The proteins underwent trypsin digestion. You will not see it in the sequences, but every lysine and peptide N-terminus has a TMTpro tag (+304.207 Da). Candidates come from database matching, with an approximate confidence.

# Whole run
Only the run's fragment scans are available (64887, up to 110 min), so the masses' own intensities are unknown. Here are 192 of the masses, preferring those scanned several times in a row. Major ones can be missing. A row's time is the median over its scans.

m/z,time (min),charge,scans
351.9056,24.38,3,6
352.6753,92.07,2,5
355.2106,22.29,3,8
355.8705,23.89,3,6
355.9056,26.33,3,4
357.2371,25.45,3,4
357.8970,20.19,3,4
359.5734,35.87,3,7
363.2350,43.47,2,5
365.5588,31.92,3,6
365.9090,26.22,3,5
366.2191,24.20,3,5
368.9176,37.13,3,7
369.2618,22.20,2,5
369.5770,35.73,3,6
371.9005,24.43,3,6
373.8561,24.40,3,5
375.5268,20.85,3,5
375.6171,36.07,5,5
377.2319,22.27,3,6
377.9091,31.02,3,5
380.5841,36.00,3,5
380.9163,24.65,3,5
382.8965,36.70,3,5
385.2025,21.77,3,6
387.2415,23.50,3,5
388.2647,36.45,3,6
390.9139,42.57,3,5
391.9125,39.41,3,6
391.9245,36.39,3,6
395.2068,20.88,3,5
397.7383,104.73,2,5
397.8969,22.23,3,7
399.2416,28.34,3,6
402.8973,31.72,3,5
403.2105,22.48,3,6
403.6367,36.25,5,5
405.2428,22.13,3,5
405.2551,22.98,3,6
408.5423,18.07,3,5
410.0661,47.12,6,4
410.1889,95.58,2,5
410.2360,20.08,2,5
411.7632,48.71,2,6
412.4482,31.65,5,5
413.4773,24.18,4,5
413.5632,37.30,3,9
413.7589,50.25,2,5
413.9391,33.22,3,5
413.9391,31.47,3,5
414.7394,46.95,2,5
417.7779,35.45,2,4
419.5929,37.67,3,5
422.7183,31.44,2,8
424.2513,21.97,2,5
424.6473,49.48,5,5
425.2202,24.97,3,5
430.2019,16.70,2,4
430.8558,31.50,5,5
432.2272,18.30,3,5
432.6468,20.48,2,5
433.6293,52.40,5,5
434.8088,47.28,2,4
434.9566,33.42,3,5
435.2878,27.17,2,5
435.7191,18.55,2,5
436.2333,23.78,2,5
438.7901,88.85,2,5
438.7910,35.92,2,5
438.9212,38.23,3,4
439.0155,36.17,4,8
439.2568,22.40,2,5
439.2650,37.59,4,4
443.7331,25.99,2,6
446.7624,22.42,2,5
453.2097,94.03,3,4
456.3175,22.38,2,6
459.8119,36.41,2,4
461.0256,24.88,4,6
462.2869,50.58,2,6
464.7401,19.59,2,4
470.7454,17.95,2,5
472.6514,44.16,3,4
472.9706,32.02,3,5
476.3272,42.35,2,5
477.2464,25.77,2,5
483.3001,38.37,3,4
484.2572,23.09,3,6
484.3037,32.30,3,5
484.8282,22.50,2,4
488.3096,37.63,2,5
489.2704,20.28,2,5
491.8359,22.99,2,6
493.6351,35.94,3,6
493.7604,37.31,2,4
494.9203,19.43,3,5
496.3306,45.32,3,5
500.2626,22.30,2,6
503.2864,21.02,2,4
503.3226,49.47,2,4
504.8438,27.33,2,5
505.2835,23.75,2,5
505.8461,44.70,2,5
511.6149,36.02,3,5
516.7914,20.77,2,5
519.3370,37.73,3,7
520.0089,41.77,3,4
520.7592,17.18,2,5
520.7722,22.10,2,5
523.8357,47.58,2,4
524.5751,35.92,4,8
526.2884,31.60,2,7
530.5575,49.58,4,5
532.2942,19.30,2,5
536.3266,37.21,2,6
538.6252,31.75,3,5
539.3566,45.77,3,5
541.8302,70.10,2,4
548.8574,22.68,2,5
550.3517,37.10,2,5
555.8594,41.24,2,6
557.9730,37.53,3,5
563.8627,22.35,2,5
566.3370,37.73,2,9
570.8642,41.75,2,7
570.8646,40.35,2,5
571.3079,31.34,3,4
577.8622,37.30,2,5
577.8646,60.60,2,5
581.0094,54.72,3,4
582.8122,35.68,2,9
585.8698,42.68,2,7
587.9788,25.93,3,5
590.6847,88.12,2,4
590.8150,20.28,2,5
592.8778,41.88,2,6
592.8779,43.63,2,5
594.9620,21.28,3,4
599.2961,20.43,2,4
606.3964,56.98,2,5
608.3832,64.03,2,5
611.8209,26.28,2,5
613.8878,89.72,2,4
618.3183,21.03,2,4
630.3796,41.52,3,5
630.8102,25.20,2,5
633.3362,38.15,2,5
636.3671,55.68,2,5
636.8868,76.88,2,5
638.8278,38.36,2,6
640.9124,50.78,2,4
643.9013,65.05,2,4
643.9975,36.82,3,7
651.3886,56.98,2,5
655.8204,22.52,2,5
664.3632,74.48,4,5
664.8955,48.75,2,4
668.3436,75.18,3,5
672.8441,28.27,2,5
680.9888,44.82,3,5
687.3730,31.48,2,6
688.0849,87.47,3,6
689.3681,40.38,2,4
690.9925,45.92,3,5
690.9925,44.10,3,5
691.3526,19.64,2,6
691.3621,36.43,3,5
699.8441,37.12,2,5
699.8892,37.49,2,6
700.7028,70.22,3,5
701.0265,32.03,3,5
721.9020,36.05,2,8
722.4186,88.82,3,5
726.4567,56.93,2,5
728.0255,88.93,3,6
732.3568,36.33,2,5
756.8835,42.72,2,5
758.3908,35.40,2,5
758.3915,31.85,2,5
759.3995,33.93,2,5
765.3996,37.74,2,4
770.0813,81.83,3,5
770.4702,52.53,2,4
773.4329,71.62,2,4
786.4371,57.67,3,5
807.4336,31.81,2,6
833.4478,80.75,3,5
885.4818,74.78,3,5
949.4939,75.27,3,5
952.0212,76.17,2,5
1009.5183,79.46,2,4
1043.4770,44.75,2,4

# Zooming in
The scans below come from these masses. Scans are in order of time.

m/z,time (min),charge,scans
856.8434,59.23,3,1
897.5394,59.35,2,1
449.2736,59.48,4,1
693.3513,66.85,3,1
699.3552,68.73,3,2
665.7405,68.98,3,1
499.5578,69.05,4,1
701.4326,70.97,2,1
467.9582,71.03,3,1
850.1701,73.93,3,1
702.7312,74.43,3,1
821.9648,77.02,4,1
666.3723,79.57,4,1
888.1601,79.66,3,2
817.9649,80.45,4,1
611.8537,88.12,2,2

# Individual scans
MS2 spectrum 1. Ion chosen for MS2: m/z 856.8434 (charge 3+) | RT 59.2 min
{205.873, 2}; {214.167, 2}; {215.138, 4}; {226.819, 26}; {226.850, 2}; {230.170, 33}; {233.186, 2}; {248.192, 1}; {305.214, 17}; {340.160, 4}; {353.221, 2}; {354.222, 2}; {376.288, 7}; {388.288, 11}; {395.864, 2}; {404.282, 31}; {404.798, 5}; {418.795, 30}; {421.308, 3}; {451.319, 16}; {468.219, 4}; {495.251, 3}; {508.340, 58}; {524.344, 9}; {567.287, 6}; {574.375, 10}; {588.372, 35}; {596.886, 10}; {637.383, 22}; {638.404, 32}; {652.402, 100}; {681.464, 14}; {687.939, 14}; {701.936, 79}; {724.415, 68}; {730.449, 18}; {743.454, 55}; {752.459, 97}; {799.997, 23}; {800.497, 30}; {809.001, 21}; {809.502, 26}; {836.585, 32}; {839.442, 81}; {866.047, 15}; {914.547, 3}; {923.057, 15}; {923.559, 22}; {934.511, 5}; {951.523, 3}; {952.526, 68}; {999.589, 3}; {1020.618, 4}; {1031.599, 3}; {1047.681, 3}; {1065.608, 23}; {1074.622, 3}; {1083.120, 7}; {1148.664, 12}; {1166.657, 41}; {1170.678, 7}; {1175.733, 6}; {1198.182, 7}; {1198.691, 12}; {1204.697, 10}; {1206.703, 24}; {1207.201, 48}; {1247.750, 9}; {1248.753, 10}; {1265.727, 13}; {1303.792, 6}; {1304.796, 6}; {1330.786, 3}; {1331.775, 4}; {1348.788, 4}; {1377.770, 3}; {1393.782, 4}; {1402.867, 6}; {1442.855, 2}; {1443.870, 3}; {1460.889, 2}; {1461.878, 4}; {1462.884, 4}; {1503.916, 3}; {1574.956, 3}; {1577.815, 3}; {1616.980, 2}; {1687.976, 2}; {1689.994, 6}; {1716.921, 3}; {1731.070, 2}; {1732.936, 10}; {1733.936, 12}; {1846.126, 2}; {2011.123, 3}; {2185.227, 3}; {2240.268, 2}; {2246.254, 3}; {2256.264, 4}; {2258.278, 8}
Top hit: VKPNQQVTIIDSEGK (prob. 99%)
What each peak is: 215.138: int. TI; 305.214: cleaved tag; 340.160: int. PNQ; 376.288: a1; 404.282: b1; 418.795: b2++; 451.319: y1; 468.219: int. PNQQ; 508.340: y2; 524.344: b4++; 567.287: int. PNQQV; 588.372: b5++; 637.383: y3; 652.402: b6++; 701.936: b7++; 724.415: y4; 743.454: b8-H2O++; 752.459: b8++; 799.997: b9-H2O++; 800.497: b9-H2O++ 13C; 809.001: b9++; 809.502: b9++ 13C; 836.585: b2; 839.442: y5; 914.547: b11-NH3++; 923.057: b11++; 923.559: b11++ 13C; 934.511: y6-H2O; 952.526: y6; 1047.681: b4; 1065.608: y7; 1083.120: y14++; 1166.657: y8; 1175.733: b5; 1265.727: y9; 1303.792: b6; 1304.796: b6 13C; 1393.782: y10; 1402.867: b7; 1503.916: b8; 1732.936: y13; 1733.936: y13 13C

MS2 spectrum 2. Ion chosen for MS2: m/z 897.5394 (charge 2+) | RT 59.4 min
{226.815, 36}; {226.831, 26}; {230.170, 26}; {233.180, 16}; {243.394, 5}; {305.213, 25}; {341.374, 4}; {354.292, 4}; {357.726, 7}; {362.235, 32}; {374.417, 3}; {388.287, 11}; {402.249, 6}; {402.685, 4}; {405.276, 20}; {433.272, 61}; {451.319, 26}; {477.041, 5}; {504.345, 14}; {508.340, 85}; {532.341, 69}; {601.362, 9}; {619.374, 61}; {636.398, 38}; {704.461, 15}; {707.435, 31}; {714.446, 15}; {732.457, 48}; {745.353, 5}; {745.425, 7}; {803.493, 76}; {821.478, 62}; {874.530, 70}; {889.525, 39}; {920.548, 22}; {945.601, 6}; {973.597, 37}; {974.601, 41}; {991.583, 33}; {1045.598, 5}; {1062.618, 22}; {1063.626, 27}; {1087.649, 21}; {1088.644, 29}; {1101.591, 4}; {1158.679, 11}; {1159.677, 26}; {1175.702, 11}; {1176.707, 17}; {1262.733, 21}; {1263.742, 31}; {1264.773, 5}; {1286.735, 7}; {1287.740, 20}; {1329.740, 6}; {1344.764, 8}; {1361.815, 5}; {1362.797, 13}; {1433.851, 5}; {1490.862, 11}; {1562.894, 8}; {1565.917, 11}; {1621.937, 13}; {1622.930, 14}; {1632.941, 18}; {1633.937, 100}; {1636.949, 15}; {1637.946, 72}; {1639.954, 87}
Top hit: GAVSLAAVNAQGK (prob. 99%)
What each peak is: 305.213: cleaved tag; 362.235: b1; 405.276: a2; 433.272: b2; 451.319: y1; 504.345: a3; 508.340: y2; 532.341: b3; 601.362: b4-H2O; 619.374: b4; 636.398: y3; 704.461: a5; 707.435: y4; 714.446: b5-H2O; 732.457: b5; 803.493: b6; 821.478: y5; 874.530: b7; 920.548: y6; 945.601: a8; 973.597: b8; 974.601: b8 13C; 991.583: y7; 1045.598: y8-NH3; 1062.618: y8; 1063.626: y8 13C; 1087.649: b9; 1158.679: b10; 1175.702: y9; 1262.733: y10; 1263.742: y10 13C; 1286.735: b11; 1361.815: y11

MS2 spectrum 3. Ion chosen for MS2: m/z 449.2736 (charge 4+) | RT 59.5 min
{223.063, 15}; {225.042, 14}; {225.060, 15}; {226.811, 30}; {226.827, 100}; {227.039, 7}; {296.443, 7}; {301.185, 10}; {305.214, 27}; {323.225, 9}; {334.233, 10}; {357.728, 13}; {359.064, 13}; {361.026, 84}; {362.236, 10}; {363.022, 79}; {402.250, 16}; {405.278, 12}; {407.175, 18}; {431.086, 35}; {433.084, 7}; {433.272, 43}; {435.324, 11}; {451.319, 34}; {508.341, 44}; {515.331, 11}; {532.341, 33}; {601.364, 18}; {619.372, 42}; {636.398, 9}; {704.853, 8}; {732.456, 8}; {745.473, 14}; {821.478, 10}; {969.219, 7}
The same neutral mass as scan 2, in a different charge state and at about the same time. Shared peaks include that scan's b2, b3, b4, b5, y1, y2, y3 and y5.
Top hit: GAVSLAAVNAQGK (prob. 99%)
What each peak is: 305.214: cleaved tag; 362.236: b1; 405.278: a2; 433.272: b2; 451.319: y1; 508.341: y2; 532.341: b3; 601.364: b4-H2O; 619.372: b4; 636.398: y3; 732.456: b5; 821.478: y5

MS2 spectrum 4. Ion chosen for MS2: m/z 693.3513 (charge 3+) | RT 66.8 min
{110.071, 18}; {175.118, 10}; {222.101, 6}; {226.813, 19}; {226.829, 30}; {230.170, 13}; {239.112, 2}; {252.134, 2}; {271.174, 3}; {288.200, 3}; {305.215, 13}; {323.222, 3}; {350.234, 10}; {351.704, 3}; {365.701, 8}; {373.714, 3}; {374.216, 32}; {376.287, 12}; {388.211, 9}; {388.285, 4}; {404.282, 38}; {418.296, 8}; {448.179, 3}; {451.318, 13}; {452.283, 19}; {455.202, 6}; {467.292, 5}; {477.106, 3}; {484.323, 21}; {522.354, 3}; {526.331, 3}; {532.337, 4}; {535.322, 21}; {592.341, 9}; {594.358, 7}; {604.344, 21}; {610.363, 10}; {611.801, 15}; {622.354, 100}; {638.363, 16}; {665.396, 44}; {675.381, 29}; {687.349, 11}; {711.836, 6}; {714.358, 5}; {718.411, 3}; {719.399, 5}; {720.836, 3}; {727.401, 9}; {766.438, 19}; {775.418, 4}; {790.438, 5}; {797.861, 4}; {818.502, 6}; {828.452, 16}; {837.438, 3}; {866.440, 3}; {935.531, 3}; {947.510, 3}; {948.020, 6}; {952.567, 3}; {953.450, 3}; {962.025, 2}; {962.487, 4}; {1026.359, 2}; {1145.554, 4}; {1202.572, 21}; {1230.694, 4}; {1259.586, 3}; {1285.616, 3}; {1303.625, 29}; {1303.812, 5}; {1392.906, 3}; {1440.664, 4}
Top hit: FWHTGN[Ammonia-loss]GYTNEPVLR (prob. 70%)
What each peak is: 110.071: immonium H; 175.118: y1; 271.174: y2-NH3; 288.200: y2; 305.215: cleaved tag; 388.211: b3++; 452.283: b1; 467.292: y4-NH3; 484.323: y4; 610.363: a2; 638.363: b2; 687.349: p-H2O+++; 711.836: y13-H2O++; 720.836: y13++; 727.401: y6; 775.418: b3; 797.861: b11++; 828.452: y7; 1145.554: y10; 1202.572: y11; 1285.616: y12-H2O; 1303.625: y12; 1440.664: y13

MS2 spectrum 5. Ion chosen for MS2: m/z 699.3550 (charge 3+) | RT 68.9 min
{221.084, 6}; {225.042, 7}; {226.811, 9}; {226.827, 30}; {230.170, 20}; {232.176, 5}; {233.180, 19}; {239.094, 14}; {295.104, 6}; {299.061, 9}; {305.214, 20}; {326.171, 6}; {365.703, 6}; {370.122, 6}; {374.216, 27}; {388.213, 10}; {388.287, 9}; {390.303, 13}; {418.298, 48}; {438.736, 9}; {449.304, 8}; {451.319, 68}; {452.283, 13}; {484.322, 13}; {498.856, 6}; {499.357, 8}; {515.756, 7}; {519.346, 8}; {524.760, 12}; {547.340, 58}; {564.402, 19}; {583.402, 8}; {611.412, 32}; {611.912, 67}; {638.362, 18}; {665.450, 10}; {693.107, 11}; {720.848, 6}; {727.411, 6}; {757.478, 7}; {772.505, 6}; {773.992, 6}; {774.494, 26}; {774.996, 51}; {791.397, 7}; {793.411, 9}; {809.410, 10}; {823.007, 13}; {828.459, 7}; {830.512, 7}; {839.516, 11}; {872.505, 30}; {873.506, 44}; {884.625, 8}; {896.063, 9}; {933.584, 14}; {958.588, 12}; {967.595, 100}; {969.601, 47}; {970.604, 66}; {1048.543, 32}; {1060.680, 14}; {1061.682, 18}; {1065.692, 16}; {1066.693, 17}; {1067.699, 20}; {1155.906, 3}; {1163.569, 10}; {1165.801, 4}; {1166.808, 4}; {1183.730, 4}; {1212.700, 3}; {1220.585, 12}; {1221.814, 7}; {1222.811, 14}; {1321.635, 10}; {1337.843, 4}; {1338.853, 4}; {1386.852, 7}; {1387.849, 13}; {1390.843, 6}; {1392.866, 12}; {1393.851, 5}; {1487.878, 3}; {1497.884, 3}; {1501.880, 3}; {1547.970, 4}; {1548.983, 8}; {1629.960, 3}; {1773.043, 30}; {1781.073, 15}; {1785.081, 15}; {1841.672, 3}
Top hit: FWHTGN[Deamidated]GYTNEPVLR (prob. 90%)
What each peak is: 305.214: cleaved tag; 388.213: b3++; 438.736: b4++; 452.283: b1; 484.322: y4; 515.756: b6-H2O++; 524.760: b6++; 638.362: b2; 720.848: y13-H2O++; 727.411: y6; 828.459: y7; 1048.543: y9; 1163.569: y10; 1220.585: y11; 1321.635: y12

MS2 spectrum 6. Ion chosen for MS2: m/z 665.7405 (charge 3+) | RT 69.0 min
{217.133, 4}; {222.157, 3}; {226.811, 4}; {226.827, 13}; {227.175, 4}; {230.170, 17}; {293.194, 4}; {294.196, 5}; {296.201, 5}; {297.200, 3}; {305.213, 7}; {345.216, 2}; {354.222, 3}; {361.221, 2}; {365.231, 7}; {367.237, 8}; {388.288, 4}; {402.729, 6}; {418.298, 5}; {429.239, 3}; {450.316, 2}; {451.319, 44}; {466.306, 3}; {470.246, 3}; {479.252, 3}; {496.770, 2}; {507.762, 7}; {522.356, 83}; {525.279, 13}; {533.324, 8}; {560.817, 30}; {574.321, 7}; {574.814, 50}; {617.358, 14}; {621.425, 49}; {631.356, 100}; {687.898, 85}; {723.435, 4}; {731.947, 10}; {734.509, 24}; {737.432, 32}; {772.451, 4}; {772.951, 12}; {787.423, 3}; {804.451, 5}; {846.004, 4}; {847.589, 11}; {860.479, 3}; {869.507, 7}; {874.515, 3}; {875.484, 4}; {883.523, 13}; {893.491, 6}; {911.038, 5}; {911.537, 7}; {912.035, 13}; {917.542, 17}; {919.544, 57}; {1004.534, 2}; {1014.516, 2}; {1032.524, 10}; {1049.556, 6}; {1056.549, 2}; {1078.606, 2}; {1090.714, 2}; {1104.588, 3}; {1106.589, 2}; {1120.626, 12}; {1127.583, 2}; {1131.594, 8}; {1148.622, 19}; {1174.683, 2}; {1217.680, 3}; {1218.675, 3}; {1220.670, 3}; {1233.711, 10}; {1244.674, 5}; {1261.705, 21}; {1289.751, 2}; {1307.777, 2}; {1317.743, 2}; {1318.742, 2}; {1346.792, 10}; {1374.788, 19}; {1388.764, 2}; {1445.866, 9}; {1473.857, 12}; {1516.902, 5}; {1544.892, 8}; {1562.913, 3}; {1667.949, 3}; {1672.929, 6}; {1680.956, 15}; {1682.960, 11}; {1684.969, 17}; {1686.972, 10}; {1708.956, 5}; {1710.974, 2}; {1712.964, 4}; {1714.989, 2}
Top hit: LDRDTSGVLLVAK (prob. 99%)
What each peak is: 227.175: int. LL; 305.213: cleaved tag; 345.216: b3++; 402.729: b4++; 418.298: b1; 451.319: y1; 496.770: b6++; 522.356: y2; 525.279: b7++; 533.324: b2; 574.814: b8++; 621.425: y3; 631.356: b9++; 687.898: b10++; 723.435: y11-NH3++; 731.947: y11++; 734.509: y4; 737.432: b11++; 772.951: b12++; 787.423: b4-NH3; 804.451: b4; 847.589: y5; 1032.524: b7-NH3; 1049.556: b7; 1090.714: y8; 1120.626: a8; 1131.594: b8-NH3; 1148.622: b8; 1233.711: a9; 1244.674: b9-NH3; 1261.705: b9; 1289.751: y10-NH3; 1346.792: a10; 1374.788: b10; 1445.866: y11-NH3; 1473.857: b11; 1516.902: a12; 1544.892: b12
Probably co-isolated: IGTDTTYAPFSSK, charge 3, m/z 666.04; its peaks: 772.451: y4; 869.507: y5; 893.491: b6; 1056.549: b7; 1127.583: b8

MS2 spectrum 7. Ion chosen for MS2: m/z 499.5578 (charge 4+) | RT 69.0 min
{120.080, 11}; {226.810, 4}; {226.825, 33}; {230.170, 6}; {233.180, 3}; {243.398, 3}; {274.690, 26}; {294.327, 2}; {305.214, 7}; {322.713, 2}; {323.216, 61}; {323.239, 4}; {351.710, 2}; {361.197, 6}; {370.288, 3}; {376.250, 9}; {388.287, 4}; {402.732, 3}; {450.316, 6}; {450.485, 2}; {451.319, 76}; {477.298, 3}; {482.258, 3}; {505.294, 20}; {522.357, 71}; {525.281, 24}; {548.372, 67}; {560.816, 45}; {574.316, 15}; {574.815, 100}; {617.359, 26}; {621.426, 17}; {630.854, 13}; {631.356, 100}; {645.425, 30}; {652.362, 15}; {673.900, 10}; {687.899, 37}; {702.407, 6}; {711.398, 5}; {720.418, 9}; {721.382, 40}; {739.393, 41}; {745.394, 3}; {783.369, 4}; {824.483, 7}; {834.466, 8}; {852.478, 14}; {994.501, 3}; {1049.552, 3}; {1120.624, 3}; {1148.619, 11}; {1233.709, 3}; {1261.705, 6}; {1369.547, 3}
Same neutral mass as scan 6, at another charge and at about the same time. The peaks in common include scan 6's b8, b8++, b9, b9++, b10++, y1, y2 and y3.
Top hit: LDRDTSGVLLVAK (prob. 99%)
What each peak is: 305.214: cleaved tag; 402.732: b4++; 451.319: y1; 522.357: y2; 525.281: b7++; 574.815: b8++; 621.426: y3; 631.356: b9++; 687.899: b10++; 1049.552: b7; 1120.624: a8; 1148.619: b8; 1233.709: a9; 1261.705: b9
Probably co-isolated: AEFSLPPK, charge 3, m/z 499.64; its peaks: 505.294: b2; 548.372: y2; 645.425: y3; 652.362: b3; 739.393: b4; 852.478: b5

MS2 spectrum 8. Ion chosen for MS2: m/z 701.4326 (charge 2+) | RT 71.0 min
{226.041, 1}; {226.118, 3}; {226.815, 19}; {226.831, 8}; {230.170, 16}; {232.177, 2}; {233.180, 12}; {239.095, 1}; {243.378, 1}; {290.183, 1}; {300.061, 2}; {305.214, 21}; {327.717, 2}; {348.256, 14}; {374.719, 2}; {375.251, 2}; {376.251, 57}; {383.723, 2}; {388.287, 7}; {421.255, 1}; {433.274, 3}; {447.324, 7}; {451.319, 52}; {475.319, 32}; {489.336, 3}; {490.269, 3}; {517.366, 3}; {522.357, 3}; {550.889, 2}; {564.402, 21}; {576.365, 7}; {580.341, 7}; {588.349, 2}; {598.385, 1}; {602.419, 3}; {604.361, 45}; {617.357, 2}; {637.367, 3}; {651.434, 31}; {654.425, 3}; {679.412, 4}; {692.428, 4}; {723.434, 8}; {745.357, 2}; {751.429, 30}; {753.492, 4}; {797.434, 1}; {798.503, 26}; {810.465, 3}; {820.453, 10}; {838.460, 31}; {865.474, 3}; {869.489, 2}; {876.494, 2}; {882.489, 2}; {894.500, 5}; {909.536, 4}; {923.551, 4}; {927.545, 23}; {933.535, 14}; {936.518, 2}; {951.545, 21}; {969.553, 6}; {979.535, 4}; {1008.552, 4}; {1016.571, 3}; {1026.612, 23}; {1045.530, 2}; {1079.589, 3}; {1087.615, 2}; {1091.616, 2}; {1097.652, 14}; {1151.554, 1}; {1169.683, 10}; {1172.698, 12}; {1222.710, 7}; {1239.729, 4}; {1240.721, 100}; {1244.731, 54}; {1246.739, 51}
Top hit: AVEFSLK (prob. 99%)
What each peak is: 305.214: cleaved tag; 348.256: a1; 376.251: b1; 447.324: a2; 451.319: y1; 475.319: b2; 564.402: y2; 576.365: a3; 604.361: b3; 651.434: y3; 692.428: p-H2O++; 723.434: a4; 751.429: b4; 798.503: y4; 810.465: a5; 820.453: b5-H2O; 838.460: b5; 909.536: y5-H2O; 923.551: a6; 927.545: y5; 933.535: b6-H2O; 951.545: b6; 1026.612: y6

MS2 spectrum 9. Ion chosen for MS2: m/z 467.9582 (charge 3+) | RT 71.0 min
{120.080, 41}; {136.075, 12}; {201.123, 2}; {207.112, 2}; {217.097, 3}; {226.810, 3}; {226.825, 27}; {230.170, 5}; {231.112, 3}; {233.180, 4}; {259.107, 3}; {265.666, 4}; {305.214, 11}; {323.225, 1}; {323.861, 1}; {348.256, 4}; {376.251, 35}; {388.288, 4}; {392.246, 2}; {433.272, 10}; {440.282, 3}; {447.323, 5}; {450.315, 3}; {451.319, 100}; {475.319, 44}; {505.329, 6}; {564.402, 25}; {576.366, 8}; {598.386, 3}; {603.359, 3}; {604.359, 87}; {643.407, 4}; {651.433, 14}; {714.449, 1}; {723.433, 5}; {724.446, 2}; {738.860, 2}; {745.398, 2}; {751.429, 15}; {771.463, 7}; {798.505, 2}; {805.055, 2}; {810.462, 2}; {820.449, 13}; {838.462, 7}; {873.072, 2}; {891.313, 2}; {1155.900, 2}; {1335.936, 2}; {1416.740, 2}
Same neutral mass as scan 8, in a different charge state and at about the same time. Shared peaks include scan 8's b2, b3, b4, b5, y1, y2, y3 and y4.
Top hit: AVEFSLK (prob. 99%)
What each peak is: 120.080: immonium F; 201.123: int. SL; 305.214: cleaved tag; 348.256: a1; 376.251: b1; 447.323: a2; 451.319: y1; 475.319: b2; 564.402: y2; 576.366: a3; 604.359: b3; 651.433: y3; 723.433: a4; 751.429: b4; 798.505: y4; 810.462: a5; 820.449: b5-H2O; 838.462: b5

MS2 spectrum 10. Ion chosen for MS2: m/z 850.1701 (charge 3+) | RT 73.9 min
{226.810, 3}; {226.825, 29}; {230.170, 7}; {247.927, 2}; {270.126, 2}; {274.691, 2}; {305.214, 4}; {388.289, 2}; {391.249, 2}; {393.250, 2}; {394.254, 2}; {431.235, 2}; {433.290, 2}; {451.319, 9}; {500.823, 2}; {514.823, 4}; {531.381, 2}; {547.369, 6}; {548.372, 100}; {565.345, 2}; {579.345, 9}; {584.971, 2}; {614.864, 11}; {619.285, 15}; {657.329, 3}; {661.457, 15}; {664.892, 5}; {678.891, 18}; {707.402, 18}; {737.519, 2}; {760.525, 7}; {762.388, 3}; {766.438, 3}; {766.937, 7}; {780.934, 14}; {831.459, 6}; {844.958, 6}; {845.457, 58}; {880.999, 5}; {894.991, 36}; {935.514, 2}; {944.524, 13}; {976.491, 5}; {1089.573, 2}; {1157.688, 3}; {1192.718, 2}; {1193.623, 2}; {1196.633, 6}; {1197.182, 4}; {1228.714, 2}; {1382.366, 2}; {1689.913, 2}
Top hit: KQYEAQGFEVVIPK (prob. 99%)
What each peak is: 274.691: y2++; 305.214: cleaved tag; 433.290: b2++; 451.319: y1; 514.823: b3++; 548.372: y2; 579.345: b4++; 614.864: b5++; 661.457: y3; 678.891: b6++; 707.402: b7++; 737.519: b1; 760.525: y4; 780.934: b8++; 845.457: b9++; 894.991: b10++; 935.514: b11-H2O++; 944.524: b11++; 1157.688: b4; 1192.718: y8; 1228.714: b5; 1689.913: b9

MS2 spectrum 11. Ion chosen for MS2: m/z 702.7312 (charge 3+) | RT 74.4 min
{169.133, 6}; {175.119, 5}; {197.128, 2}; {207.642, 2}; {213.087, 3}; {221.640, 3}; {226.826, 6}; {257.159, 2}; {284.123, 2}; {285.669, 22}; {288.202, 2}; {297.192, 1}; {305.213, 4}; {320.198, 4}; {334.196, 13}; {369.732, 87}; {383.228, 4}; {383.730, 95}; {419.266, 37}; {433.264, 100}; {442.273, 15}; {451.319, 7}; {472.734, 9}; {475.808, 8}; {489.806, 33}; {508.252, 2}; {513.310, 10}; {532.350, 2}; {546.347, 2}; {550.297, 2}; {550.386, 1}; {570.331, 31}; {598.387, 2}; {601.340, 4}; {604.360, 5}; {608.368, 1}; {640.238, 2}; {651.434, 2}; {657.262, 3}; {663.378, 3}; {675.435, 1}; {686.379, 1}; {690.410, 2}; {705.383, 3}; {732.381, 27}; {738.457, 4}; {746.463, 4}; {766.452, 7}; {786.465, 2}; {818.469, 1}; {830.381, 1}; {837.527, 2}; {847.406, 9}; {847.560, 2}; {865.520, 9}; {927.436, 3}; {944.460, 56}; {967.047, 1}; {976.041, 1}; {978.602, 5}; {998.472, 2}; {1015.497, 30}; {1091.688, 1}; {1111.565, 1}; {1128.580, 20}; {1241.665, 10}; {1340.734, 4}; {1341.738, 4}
Top hit: HAGPVVLIAPDMQNALR (prob. 99%)
What each peak is: 169.133: int. PV-CO; 175.119: y1; 197.128: int. PV; 213.087: int. PD; 221.640: b1++; 257.159: b2++; 284.123: int. APD; 285.669: b3++; 288.202: y2; 305.213: cleaved tag; 334.196: b4++; 383.730: b5++; 433.264: b6++; 442.273: b1; 472.734: y8++; 489.806: b7++; 508.252: y9++; 513.310: b2; 546.347: b8++; 570.331: b3; 601.340: y5; 657.262: int. PDMQNA; 732.381: y6; 738.457: a5; 766.452: b5; 830.381: y7-NH3; 837.527: a6; 847.406: y7; 865.520: b6; 927.436: y8-NH3; 944.460: y8; 978.602: b7; 998.472: y9-NH3; 1015.497: y9; 1091.688: b8; 1111.565: y10-NH3; 1128.580: y10; 1241.665: y11; 1340.734: y12; 1341.738: y12 13C

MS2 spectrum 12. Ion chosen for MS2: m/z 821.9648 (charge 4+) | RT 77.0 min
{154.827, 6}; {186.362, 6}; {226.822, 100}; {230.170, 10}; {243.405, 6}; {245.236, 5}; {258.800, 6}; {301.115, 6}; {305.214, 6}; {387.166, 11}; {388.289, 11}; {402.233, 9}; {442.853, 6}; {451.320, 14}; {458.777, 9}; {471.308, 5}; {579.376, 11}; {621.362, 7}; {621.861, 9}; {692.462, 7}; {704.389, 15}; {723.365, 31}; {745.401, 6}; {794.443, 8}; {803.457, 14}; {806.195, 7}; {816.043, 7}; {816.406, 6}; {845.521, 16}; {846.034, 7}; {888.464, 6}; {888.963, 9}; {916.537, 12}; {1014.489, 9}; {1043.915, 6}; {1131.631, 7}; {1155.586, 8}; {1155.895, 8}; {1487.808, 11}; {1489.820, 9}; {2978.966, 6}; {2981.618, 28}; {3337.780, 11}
Top hit: DINGVLLLDKPQGM[Oxidation]SSNDALQK (prob. 90%)
What each peak is: 305.214: cleaved tag; 451.320: y1; 579.376: y2; 692.462: y3; 704.389: b4; 803.457: b5; 845.521: b10++; 916.537: b6

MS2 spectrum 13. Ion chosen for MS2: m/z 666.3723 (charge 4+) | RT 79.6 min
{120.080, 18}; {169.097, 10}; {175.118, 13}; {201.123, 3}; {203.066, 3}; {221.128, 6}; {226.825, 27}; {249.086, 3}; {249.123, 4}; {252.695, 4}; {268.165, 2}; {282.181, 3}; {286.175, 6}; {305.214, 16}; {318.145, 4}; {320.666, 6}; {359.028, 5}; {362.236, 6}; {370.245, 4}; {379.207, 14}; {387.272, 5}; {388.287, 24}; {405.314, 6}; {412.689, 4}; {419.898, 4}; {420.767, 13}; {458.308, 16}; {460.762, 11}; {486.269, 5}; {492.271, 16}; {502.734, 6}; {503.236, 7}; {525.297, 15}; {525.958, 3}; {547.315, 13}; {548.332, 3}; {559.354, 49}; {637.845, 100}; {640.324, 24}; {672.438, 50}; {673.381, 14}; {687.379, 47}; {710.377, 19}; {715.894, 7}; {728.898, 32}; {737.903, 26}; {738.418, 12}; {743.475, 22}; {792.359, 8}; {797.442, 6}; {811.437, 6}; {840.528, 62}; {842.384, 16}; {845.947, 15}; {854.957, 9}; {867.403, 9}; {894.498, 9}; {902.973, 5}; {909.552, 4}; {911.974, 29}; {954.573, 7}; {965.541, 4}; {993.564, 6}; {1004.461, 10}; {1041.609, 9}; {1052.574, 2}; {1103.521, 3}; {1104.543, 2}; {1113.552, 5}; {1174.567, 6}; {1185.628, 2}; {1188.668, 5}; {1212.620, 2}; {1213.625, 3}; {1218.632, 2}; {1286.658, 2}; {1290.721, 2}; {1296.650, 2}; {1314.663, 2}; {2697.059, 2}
Top hit: GYDSDKVTFSNPAITALVR (prob. 99%)
What each peak is: 120.080: immonium F; 169.097: int. PA; 175.118: y1; 201.123: int. VT; 203.066: int. DS; 221.128: int. TF-CO; 249.123: int. TF; 268.165: int. AIT-H2O; 282.181: int. PAI; 286.175: int. AIT; 305.214: cleaved tag; 362.236: b1; 370.245: y3-NH3; 387.272: y3; 420.767: y8++; 458.308: y4; 525.297: b2; 548.332: int. DK; 559.354: y5; 637.845: b6++; 640.324: b3; 672.438: y6; 687.379: b7++; 728.898: b8-H2O++; 737.903: b8++; 743.475: y7; 811.437: b9++; 840.528: y8; 842.384: b5; 845.947: b10-H2O++; 854.957: b10++; 902.973: b11-H2O++; 911.974: b11++; 954.573: y9; 1041.609: y10; 1188.668: y11

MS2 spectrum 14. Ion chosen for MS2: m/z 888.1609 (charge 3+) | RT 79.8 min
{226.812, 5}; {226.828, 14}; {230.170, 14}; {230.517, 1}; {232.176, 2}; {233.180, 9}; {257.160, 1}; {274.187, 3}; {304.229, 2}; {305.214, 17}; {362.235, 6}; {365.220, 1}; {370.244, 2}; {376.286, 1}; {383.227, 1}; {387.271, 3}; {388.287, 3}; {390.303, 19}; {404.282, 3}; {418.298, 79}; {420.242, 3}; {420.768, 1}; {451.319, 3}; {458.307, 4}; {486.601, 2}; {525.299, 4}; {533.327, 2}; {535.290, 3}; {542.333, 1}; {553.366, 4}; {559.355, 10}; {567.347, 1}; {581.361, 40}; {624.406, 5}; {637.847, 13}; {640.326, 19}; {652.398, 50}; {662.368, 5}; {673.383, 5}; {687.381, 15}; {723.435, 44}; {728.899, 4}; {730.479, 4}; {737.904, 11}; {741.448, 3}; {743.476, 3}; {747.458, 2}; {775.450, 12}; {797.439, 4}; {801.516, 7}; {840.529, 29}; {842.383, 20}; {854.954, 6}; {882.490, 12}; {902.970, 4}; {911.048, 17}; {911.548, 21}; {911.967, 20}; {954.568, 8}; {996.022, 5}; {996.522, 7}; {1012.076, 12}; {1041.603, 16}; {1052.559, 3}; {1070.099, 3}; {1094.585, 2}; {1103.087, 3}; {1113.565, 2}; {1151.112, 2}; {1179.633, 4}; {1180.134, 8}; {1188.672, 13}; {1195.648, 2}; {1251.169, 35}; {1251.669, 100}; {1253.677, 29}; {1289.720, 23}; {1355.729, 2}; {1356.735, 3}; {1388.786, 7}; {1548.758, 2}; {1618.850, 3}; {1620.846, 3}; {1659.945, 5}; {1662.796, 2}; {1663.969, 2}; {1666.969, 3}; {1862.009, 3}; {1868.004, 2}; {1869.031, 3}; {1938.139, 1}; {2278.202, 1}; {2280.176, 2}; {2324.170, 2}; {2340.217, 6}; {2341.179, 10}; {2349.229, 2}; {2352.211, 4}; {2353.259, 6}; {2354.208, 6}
Same neutral mass as scan 13, in a different charge state and at about the same time. Recurring here: scan 13's y4, y5, y7, y8, y8++, y9, y10 and y11.
Top hit: GYDSDKVTFSNPAITALVR (prob. 99%)
What each peak is: 257.160: y2-NH3; 274.187: y2; 305.214: cleaved tag; 362.235: b1; 370.244: y3-NH3; 383.227: int. PAIT; 387.271: y3; 420.768: y8++; 458.307: y4; 525.299: b2; 542.333: y5-NH3; 559.355: y5; 567.347: int. PAITAL; 637.847: b6++; 640.326: b3; 687.381: b7++; 728.899: b8-H2O++; 737.904: b8++; 743.476: y7; 840.529: y8; 842.383: b5; 854.954: b10++; 882.490: p-NH3+++; 902.970: b11-H2O++; 911.048: y14++; 911.548: y14++ 13C; 911.967: b11++; 954.568: y9; 996.022: b13++; 996.522: b13++ 13C; 1012.076: y16++; 1041.603: y10; 1052.559: b14++; 1103.087: b15++; 1151.112: y18++; 1188.672: y11; 1289.720: y12; 1356.735: b7-NH3; 1388.786: y13

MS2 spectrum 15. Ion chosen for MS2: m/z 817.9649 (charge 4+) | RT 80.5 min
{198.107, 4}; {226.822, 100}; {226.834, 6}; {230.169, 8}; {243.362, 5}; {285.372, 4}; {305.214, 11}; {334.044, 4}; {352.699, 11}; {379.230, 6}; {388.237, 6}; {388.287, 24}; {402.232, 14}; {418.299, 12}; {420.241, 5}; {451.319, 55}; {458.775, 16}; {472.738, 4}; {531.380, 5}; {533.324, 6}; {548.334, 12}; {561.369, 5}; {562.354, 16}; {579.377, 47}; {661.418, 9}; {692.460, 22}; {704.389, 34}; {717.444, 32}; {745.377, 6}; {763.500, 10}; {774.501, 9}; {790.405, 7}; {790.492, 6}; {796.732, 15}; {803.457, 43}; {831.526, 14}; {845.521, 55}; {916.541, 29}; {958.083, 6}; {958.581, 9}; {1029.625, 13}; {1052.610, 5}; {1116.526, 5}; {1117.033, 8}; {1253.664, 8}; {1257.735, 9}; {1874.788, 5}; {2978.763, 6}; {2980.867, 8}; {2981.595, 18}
Relative to scan 12, this peptide measures about 16.00 Da lighter. The peaks in common include scan 12's b4, b5, b6, b10++, y1, y2 and y3.
Top hit: DINGVLLLDKPQGMSSNDALQK (prob. 99%)
What each peak is: 305.214: cleaved tag; 420.241: b1; 451.319: y1; 533.324: b2; 548.334: int. DK; 561.369: y2-H2O; 562.354: y2-NH3; 579.377: y2; 661.418: int. LDK; 692.460: y3; 704.389: b4; 763.500: y4; 774.501: int. LLDK; 790.405: y12++; 803.457: b5; 845.521: b10++; 916.541: b6; 958.083: b12++; 958.581: b12++ 13C; 1029.625: b7; 1253.664: b18++; 1257.735: b9

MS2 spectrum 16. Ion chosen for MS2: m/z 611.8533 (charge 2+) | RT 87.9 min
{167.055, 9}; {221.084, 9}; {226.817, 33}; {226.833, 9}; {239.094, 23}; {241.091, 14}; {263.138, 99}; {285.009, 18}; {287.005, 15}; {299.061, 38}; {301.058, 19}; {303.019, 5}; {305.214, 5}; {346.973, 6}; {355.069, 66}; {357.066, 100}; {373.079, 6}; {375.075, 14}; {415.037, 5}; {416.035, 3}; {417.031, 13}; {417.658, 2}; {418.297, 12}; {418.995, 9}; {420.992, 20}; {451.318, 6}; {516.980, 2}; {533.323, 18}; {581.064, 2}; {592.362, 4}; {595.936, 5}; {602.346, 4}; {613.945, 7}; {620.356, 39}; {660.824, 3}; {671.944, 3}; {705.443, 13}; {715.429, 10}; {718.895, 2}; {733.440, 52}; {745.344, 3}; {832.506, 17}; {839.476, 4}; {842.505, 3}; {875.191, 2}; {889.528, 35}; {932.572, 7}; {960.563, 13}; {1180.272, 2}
Top hit: IDSIVGAPF (prob. 99%)
What each peak is: 263.138: y2; 305.214: cleaved tag; 418.297: b1; 533.323: b2; 592.362: a3; 602.346: b3-H2O; 620.356: b3; 705.443: a4; 715.429: b4-H2O; 733.440: b4; 832.506: b5; 889.528: b6; 932.572: a7; 960.563: b7

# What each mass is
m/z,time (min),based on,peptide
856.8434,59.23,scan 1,VKPNQQVTIIDSEGK
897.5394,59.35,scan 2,GAVSLAAVNAQGK
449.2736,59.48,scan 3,GAVSLAAVNAQGK
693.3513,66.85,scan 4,FWHTGN[Ammonia-loss]GYTNEPVLR (uncertain)
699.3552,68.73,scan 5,FWHTGN[Deamidated]GYTNEPVLR
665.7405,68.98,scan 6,LDRDTSGVLLVAK
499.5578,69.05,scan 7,LDRDTSGVLLVAK
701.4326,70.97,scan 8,AVEFSLK
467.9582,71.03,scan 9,AVEFSLK
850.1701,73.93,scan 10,KQYEAQGFEVVIPK
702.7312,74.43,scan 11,HAGPVVLIAPDMQNALR
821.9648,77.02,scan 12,DINGVLLLDKPQGM[Oxidation]SSNDALQK
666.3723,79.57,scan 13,GYDSDKVTFSNPAITALVR
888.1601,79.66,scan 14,GYDSDKVTFSNPAITALVR
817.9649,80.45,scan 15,DINGVLLLDKPQGMSSNDALQK
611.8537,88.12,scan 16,IDSIVGAPF